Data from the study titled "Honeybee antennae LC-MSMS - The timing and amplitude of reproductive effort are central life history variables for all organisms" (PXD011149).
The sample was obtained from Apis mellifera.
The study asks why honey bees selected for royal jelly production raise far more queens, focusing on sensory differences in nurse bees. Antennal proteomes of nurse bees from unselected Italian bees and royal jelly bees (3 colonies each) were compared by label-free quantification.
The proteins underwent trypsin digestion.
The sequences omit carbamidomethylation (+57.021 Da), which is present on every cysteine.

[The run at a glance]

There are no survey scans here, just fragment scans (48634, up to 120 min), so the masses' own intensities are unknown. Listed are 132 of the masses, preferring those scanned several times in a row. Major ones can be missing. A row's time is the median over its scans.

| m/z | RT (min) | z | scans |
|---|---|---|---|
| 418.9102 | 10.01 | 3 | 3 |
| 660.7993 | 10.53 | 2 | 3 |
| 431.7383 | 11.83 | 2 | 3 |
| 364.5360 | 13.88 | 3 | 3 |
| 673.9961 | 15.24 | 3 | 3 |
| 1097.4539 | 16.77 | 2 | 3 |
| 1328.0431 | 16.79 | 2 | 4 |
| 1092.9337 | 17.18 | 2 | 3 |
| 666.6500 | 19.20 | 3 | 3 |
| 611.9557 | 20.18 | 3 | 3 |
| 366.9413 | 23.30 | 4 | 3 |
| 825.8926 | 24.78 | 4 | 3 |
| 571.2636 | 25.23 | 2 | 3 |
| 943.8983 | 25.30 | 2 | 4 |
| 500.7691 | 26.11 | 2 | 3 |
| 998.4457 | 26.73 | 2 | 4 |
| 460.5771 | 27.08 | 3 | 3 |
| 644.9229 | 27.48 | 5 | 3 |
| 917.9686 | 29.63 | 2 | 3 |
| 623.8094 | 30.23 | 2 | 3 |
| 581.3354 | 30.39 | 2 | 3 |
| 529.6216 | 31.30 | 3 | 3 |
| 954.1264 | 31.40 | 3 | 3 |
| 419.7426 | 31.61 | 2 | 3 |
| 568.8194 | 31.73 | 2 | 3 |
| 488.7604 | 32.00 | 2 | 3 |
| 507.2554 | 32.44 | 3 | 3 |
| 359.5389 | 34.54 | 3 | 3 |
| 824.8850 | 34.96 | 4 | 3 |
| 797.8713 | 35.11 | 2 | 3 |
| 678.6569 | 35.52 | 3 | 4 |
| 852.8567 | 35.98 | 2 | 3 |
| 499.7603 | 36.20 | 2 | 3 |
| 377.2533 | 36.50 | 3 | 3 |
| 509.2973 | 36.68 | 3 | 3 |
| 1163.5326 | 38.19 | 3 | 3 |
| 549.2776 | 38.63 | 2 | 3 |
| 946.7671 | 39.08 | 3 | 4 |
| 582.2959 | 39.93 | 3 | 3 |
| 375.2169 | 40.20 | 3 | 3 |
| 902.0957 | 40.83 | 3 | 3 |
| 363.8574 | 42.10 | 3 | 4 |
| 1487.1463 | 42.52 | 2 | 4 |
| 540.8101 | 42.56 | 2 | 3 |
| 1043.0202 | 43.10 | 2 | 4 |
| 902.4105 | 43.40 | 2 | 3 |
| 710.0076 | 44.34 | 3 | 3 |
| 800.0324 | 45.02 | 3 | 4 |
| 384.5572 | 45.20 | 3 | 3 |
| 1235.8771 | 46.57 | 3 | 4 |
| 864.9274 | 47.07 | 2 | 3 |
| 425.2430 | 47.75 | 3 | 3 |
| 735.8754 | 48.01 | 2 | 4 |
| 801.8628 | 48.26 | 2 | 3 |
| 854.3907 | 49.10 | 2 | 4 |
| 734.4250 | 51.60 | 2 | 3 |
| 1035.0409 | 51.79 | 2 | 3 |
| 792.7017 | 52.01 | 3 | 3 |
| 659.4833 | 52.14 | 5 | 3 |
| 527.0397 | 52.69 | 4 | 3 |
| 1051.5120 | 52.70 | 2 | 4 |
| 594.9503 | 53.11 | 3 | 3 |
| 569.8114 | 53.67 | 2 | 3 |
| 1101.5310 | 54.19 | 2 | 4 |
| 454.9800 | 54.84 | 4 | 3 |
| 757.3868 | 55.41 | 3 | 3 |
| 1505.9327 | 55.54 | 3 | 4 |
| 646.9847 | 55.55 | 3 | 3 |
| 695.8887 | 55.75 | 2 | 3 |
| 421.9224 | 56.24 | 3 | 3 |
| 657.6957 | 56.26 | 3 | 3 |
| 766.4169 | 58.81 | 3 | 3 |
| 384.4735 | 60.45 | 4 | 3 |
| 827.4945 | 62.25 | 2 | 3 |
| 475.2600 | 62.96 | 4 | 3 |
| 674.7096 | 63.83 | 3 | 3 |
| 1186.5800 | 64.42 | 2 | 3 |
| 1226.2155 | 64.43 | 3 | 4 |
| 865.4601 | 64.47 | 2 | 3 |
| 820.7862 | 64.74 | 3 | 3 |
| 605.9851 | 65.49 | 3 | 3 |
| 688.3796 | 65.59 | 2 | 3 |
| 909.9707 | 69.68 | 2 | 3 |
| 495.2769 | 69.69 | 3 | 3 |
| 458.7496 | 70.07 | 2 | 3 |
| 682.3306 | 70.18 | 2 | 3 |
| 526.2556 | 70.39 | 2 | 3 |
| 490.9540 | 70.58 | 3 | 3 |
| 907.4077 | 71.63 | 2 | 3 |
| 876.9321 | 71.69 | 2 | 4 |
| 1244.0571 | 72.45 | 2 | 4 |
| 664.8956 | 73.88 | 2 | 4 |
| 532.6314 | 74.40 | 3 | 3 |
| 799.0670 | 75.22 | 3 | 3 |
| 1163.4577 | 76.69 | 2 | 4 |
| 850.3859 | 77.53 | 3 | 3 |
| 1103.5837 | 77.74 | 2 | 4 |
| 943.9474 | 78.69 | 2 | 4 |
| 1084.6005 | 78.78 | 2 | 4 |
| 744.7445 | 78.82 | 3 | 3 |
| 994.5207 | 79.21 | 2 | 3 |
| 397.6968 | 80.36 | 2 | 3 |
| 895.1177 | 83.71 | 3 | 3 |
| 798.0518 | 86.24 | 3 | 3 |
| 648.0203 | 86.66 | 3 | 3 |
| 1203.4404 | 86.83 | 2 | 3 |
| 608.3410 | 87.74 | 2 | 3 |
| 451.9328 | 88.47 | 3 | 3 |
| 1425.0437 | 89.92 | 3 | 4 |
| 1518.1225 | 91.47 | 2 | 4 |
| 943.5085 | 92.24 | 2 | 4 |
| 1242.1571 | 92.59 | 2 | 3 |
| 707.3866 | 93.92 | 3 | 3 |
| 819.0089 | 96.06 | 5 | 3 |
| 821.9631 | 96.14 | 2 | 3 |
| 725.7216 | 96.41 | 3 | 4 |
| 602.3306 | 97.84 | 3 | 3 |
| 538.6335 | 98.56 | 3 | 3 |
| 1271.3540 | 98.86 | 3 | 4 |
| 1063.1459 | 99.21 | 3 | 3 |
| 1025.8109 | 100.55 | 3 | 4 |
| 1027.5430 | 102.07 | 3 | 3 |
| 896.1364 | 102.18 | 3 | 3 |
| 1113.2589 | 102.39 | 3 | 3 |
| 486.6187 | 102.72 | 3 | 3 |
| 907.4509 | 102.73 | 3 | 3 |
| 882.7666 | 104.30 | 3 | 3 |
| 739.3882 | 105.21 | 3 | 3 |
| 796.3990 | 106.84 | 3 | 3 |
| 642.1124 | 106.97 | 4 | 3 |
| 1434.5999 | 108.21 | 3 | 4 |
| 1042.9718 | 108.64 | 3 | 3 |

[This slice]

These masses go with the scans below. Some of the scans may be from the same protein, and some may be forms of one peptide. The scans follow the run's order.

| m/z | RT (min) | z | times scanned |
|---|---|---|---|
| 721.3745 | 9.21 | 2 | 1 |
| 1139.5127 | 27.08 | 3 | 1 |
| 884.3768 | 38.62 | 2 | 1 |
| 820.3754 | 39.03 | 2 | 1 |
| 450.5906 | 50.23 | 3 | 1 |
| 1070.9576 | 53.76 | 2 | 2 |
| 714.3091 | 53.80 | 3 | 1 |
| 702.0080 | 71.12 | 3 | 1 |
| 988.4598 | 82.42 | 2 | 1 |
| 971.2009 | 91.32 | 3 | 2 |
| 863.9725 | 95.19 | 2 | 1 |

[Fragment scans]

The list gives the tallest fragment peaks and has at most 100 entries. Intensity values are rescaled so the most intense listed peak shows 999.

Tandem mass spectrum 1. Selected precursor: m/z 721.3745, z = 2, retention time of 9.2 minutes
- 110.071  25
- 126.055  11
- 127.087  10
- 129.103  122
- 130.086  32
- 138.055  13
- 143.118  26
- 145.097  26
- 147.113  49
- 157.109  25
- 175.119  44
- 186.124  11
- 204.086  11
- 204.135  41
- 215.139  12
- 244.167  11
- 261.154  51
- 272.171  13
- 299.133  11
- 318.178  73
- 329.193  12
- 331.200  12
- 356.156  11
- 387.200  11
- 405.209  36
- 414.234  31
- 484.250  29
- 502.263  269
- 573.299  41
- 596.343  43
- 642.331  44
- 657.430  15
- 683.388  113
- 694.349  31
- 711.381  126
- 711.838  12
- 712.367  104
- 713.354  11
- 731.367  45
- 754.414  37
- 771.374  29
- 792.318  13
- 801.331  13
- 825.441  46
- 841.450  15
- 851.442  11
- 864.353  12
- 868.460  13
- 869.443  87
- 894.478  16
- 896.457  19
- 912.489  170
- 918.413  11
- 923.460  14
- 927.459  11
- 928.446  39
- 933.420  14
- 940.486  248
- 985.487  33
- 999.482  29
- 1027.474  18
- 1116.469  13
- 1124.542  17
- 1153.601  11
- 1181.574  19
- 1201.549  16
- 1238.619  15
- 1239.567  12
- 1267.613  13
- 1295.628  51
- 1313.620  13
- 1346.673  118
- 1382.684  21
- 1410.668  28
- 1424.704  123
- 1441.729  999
Putative peptide: RPAAISDGTAPSGGGK
Chance of being right: 99%
Other possibilities: none close
Protein: Ryanodine receptor isoform X1 (LOC408680, A0A7M7GWS7)
What each peak is:
502.26: y6
940.49: b10
912.49: a10
711.38: b7
129.10: y1-H2O
683.39: a7
712.37: prec-H2O²⁺
869.44: b9
318.18: y4
1295.63: b15
261.15: y3
147.11: y1
731.37: y9
596.34: b6
573.30: y7
204.14: y2
405.21: y5
130.09: y1-NH3
694.35: b7-NH3
484.25: y6-H2O
1181.57: b13
1238.62: b14
841.45: a9
933.42: y11
923.46: b10-NH3
1267.61: y15-H2O
356.16: internal PSGGG
851.44: b9-H2O
186.12: y2-H2O
299.13: internal PSGG
713.35: y9-H2O
387.20: y5-H2O
1153.60: a13

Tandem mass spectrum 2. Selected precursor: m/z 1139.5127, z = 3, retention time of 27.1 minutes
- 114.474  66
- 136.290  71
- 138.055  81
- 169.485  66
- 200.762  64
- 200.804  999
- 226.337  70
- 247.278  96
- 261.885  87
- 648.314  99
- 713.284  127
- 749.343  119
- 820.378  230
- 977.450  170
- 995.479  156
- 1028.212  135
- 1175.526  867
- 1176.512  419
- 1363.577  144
Putative peptide: IAPHESATSTPQSSIEETGESTPEEATGEESAR at M+1
Chance of being right: 60%
Other possibilities: none close
Protein: Ryanodine receptor isoform X1 (LOC408680, A0A7M7GWS7), if the peptide is right
What each peak is:
1175.53: y11
820.38: y8
995.48: b10
749.34: y7

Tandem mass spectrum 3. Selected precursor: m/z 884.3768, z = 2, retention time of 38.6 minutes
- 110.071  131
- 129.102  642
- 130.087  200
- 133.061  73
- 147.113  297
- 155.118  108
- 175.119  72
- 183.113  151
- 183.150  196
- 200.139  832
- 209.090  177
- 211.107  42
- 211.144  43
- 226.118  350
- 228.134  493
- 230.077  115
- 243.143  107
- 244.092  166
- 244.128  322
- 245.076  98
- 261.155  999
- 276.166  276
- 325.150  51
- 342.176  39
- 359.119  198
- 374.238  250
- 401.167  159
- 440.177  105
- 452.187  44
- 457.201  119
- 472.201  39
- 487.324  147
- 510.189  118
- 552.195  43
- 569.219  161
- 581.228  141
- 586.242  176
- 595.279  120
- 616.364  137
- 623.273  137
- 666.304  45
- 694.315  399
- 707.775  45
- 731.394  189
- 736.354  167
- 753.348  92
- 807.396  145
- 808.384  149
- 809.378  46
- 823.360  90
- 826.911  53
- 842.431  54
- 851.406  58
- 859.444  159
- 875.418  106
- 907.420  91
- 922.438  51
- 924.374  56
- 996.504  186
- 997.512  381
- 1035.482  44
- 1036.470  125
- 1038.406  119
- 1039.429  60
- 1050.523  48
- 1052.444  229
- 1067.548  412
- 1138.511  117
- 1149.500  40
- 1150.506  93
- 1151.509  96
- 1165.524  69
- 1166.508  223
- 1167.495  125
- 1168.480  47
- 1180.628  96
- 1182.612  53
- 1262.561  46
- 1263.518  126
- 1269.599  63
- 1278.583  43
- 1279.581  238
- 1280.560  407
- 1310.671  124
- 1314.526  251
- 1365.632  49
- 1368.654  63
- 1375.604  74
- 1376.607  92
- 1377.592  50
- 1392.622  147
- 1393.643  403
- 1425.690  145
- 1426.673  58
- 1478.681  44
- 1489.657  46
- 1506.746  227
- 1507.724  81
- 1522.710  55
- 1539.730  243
Putative peptide: DQPIFENTDDMADTR
Chance of being right: 90%
Other possibilities: none close
Protein: Ryanodine receptor isoform X1 (LOC408680, A0A7M7GWS7)
What each peak is:
276.17: y2
1314.53: y11
244.09: b2
1038.41: y9
175.12: y1
924.37: y8
Likely interfering peptide: NLNDEIAHQDELINK, 2+, precursor 883.44. Ions: y1 147.11, b2 228.13, y2 261.16, b3 342.18, y3 374.24, b4 457.20, y4 487.32, b5 586.24, y5 616.36, y6 731.39, b8 907.42, y8 996.50, b9 1035.48, y9 1067.55, b10 1150.51, y10 1180.63

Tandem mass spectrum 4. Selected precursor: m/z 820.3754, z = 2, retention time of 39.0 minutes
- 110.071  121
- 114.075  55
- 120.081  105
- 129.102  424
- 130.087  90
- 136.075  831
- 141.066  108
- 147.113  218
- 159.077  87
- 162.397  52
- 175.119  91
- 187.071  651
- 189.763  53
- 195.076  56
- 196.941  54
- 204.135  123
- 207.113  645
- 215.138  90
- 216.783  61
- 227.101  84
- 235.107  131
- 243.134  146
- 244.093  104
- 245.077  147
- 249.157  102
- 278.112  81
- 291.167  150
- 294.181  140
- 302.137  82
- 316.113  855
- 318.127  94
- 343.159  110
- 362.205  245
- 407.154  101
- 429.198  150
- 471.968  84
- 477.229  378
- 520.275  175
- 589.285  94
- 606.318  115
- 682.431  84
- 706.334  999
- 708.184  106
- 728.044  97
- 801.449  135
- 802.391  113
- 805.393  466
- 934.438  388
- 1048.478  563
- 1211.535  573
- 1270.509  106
Putative peptide: ADELYNEVTQDASGK
Chance of being right: 99%
Other possibilities: none close
Protein: Ryanodine receptor isoform X1 (LOC408680, A0A7M7GWS7)
What each peak is:
706.33: y7
316.11: b3
136.08: imm(Y)
187.07: b2
1211.54: y11
1048.48: y10
805.39: y8
129.10: y1-H2O
934.44: y9
477.23: y5
362.21: y4
147.11: y1
429.20: b4
291.17: y3
245.08: internal DE
243.13: internal EL
204.14: y2
343.16: internal NEV
244.09: internal NE
407.15: internal YNE
130.09: y1-NH3
215.14: internal EL-CO
159.08: a2
278.11: internal YN

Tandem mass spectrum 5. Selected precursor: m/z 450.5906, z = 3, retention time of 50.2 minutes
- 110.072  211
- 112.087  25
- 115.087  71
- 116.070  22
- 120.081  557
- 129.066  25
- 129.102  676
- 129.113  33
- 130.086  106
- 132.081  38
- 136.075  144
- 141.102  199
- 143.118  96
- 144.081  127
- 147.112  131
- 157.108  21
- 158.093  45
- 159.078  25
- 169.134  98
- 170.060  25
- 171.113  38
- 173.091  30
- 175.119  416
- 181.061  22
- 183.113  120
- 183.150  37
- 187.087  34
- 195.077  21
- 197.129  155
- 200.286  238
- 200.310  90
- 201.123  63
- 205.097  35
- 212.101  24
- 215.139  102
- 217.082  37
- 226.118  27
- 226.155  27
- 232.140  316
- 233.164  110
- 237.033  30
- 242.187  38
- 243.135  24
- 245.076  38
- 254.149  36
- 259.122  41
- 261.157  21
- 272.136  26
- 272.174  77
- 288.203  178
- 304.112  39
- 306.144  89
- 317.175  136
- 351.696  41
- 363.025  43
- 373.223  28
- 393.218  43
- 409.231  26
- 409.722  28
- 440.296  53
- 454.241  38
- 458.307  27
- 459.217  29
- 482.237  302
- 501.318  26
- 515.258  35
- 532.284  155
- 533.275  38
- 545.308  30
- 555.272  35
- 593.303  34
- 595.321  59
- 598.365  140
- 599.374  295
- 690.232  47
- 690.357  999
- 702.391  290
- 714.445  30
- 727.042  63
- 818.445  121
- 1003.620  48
Putative peptide: IFGTLKPVFDGR
Chance of being right: 98%
Other possibilities: none close
Protein: Protein argonaute-1 (LOC552062, A0A7M7MSM5)
What each peak is:
690.36: y6
120.08: imm(F)
175.12: y1
232.14: y2
818.45: y7
233.16: a2
306.14: internal FGT
158.09: y1-NH3
593.30: y5
129.11: imm(R)
545.31: y10²⁺
409.72: y7²⁺
112.09: imm(R-NH3)
261.16: b2
157.11: y1-H2O

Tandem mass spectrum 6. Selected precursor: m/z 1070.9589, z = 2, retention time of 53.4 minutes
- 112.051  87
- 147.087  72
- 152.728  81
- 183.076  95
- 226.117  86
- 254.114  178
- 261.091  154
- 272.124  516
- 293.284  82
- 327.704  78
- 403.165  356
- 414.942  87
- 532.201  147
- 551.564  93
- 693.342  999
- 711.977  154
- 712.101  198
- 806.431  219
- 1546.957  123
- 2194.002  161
Putative peptide: (ac)-ASAMEIDDEESDLPTSSSSK
Chance of being right: 90%
Other possibilities: none close
Protein: RING-box protein 1A isoform X1 (408691, A0A7M7IMQ5)
What each peak is:
693.34: y7
272.12: b3
403.17: b4
806.43: y8
254.11: b3-H2O
261.09: internal ME
183.08: b2-H2O

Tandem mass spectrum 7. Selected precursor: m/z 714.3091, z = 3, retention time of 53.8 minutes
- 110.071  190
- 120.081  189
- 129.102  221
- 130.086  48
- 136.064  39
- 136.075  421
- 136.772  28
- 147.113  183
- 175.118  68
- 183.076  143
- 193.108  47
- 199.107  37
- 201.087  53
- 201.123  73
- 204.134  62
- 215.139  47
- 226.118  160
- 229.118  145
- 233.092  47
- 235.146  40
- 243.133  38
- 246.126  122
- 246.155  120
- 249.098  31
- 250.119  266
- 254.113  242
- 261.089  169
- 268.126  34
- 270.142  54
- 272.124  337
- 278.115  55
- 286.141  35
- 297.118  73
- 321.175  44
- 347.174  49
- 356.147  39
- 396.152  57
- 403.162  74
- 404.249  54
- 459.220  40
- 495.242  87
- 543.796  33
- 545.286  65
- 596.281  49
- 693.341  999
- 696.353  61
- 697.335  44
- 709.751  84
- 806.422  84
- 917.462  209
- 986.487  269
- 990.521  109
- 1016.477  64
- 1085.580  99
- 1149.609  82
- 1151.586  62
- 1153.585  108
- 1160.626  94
The same neutral mass as scan 6, in a different charge state and at about the same time. The peaks in common include that scan's b3, b4, y7 and y8.
Putative peptide: (ac)-ASAMEIDDEESDLPTSSSSK
Chance of being right: 90%
Other possibilities: none close
Protein: RING-box protein 1A isoform X1 (408691, A0A7M7IMQ5)
What each peak is:
693.34: y7
272.12: b3
254.11: b3-H2O
129.10: y1-H2O
147.11: y1
183.08: b2-H2O
495.24: y5
806.42: y8
403.16: b4
201.09: b2
596.28: y6
347.17: y7²⁺
130.09: y1-NH3
321.18: y3
286.14: internal PTS
268.13: internal PTS-H2O

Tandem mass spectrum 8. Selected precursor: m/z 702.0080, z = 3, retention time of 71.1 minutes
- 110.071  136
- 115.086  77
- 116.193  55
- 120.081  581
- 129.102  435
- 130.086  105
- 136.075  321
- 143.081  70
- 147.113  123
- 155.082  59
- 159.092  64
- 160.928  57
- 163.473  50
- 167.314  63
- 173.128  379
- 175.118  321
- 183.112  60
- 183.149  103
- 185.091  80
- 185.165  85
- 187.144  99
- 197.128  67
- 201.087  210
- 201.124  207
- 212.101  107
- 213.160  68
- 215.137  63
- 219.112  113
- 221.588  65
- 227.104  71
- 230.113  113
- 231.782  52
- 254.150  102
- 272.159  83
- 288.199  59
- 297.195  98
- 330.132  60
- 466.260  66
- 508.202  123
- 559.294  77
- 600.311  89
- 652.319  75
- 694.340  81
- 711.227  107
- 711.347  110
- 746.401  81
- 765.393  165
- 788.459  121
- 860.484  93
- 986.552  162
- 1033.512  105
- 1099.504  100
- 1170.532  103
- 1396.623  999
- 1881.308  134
Putative peptide: AASIAFFPEACDYLADSKK
Chance of being right: 90%
Other possibilities: none close
Protein: Nitrilase and fragile histidine triad fusion protein NitFhit isoform X1 (413852, A0A7M7TFJ0)
What each peak is:
1396.62: y12
120.08: imm(F)
129.10: y1-H2O
136.08: imm(Y)
147.11: y1
230.11: b3
212.10: b3-H2O
130.09: y1-NH3
1170.53: y10
254.15: internal ASI-H2O
1099.50: y9
272.16: internal ASI
115.09: a2
143.08: b2

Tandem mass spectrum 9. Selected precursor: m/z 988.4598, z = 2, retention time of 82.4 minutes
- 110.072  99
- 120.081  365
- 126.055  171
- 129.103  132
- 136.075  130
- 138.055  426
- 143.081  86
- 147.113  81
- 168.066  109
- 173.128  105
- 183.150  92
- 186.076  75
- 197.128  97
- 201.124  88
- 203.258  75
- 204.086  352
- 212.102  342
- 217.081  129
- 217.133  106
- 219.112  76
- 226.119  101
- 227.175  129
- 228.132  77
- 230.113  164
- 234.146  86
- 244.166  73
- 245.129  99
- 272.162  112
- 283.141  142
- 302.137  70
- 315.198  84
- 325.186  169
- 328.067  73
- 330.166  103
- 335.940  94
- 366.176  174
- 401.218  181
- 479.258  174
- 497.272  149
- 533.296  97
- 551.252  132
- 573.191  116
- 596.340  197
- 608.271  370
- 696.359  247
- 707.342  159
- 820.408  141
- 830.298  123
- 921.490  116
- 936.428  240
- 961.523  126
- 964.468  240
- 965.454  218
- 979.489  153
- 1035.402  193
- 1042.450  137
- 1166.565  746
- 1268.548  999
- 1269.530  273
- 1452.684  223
Against scan 8, the neutral mass is about 128.10 Da lighter. Recurring here: scan 8's b2, b3 and y1. Shifted by that mass: scan 8's y10 to 1042.45 (y9 here), y12 to 1268.55 (y11 here).
Putative peptide: AASIAFFPEACDYLADSK
Chance of being right: 90%
Other possibilities: none close
Protein: Nitrilase and fragile histidine triad fusion protein NitFhit isoform X1 (413852, A0A7M7TFJ0)
What each peak is:
1268.55: y11
120.08: imm(F)
212.10: b3-H2O
696.36: y6
325.19: b4-H2O
230.11: b3
1042.45: y9
129.10: y1-H2O
136.08: imm(Y)
272.16: internal ASI
533.30: y5
143.08: b2
234.15: y2
147.11: y1

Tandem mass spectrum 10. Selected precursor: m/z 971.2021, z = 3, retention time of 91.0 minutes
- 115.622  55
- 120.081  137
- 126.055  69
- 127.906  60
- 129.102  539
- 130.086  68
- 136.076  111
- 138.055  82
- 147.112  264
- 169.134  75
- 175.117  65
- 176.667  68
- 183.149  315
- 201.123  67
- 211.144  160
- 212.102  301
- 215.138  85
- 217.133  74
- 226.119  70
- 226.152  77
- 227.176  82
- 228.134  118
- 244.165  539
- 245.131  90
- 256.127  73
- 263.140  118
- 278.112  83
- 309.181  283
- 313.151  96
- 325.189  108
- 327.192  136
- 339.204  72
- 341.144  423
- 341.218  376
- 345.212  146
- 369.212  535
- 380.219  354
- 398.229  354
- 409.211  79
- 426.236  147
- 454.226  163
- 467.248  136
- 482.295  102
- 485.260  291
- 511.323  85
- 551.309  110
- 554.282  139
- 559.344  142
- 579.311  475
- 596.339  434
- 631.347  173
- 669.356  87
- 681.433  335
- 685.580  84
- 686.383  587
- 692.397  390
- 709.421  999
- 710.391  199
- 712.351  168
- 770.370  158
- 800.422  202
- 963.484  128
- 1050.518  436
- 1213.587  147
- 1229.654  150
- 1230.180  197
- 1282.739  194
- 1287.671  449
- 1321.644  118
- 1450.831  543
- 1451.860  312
Putative peptide: LPNEPFLQSSGYKPAPLDLTAITLTPK
Chance of being right: 90%
Other possibilities: none close
Protein: Ryanodine receptor isoform X1 (LOC408680, A0A7M7GWS7)
What each peak is:
1450.83: y14
129.10: y1-H2O
244.17: y2
183.15: a2
147.11: y1
1282.74: y12
454.23: b4
211.14: b2
426.24: a4
345.21: y3
559.34: y5
120.08: imm(F)
136.08: imm(Y)
325.19: b3
226.15: y2-H2O
130.09: y1-NH3

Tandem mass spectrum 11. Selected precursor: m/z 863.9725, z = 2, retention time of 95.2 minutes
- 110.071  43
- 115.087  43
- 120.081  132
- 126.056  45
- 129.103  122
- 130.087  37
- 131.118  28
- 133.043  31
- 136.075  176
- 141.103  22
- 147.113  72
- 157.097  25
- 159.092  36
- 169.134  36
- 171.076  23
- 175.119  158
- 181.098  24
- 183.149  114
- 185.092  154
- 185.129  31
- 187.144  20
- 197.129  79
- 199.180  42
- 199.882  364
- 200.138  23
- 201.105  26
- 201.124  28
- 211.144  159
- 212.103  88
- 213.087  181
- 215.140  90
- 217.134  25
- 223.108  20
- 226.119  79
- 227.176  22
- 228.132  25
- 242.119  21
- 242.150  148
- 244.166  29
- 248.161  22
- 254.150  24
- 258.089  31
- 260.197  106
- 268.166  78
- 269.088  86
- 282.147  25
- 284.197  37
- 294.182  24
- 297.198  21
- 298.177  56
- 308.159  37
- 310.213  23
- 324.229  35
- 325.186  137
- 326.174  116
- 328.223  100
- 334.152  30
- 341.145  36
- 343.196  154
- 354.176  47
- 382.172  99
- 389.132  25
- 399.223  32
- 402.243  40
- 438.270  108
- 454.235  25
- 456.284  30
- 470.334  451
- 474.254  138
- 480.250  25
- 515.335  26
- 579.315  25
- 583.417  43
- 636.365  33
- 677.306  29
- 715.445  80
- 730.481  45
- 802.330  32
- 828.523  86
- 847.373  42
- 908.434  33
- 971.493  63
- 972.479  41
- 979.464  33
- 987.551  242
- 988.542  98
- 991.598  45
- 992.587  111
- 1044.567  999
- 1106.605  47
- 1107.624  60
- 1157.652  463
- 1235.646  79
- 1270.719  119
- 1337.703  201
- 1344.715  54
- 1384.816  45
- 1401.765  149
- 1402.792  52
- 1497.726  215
Putative peptide: DPIGGSNENLFLPLLK
Chance of being right: 90%
Other possibilities: none close
Protein: Ryanodine receptor isoform X1 (LOC408680, A0A7M7GWS7)
What each peak is:
470.33: y4
213.09: b2
185.09: a2
1401.77: y13
325.19: internal PIGG
120.08: imm(F)
129.10: y1-H2O
1270.72: y11-NH3
326.17: b3
260.20: y2
268.17: internal PIG
147.11: y1
298.18: a3
730.48: y6
583.42: y5
130.09: y1-NH3
308.16: b3-H2O
324.23: internal LPL
Likely interfering peptide: MPCTEDYLSLILNR, 2+, precursor 862.92. Ions: y1 175.12, b3 389.13, y3 402.24, y6 715.45, y8 991.60

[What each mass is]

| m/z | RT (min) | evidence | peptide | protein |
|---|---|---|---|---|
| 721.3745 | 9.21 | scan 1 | RPAAISDGTAPSGGGK | Ryanodine receptor isoform X1 (A0A7M7GWS7) |
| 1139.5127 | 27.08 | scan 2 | IAPHESATSTPQSSIEETGESTPEEATGEESAR at M+1 (uncertain) | Ryanodine receptor isoform X1 (A0A7M7GWS7), if the peptide is right |
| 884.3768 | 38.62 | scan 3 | DQPIFENTDDMADTR | Ryanodine receptor isoform X1 (A0A7M7GWS7) |
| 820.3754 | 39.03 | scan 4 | ADELYNEVTQDASGK | Ryanodine receptor isoform X1 (A0A7M7GWS7) |
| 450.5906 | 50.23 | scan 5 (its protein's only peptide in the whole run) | IFGTLKPVFDGR | Protein argonaute-1 (A0A7M7MSM5) (rests on one peptide) |
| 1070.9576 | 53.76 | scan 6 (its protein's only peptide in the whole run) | (ac)-ASAMEIDDEESDLPTSSSSK | RING-box protein 1A isoform X1 (A0A7M7IMQ5) (rests on one peptide) |
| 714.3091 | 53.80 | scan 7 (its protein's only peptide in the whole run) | (ac)-ASAMEIDDEESDLPTSSSSK | RING-box protein 1A isoform X1 (A0A7M7IMQ5) (rests on one peptide) |
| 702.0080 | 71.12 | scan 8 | AASIAFFPEACDYLADSKK | Nitrilase and fragile histidine triad fusion protein NitFhit isoform X1 (A0A7M7TFJ0) |
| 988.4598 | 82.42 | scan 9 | AASIAFFPEACDYLADSK | Nitrilase and fragile histidine triad fusion protein NitFhit isoform X1 (A0A7M7TFJ0) |
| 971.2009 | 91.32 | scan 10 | LPNEPFLQSSGYKPAPLDLTAITLTPK | Ryanodine receptor isoform X1 (A0A7M7GWS7) |
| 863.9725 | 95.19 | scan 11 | DPIGGSNENLFLPLLK | Ryanodine receptor isoform X1 (A0A7M7GWS7) |

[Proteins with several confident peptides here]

- Scans 1, 3, 4, 10 and 11: 5 peptides of Ryanodine receptor isoform X1 (LOC408680, A0A7M7GWS7). These scans cover residues 959-985, 1250-1264, 1596-1610, 1921-1936 and 3592-3607 of its 5142 residues. Scan 2 may belong here too.
- Scans 8 and 9: 2 peptides of Nitrilase and fragile histidine triad fusion protein NitFhit isoform X1 (413852, A0A7M7TFJ0). These scans cover residues 58-76 of its 304 residues.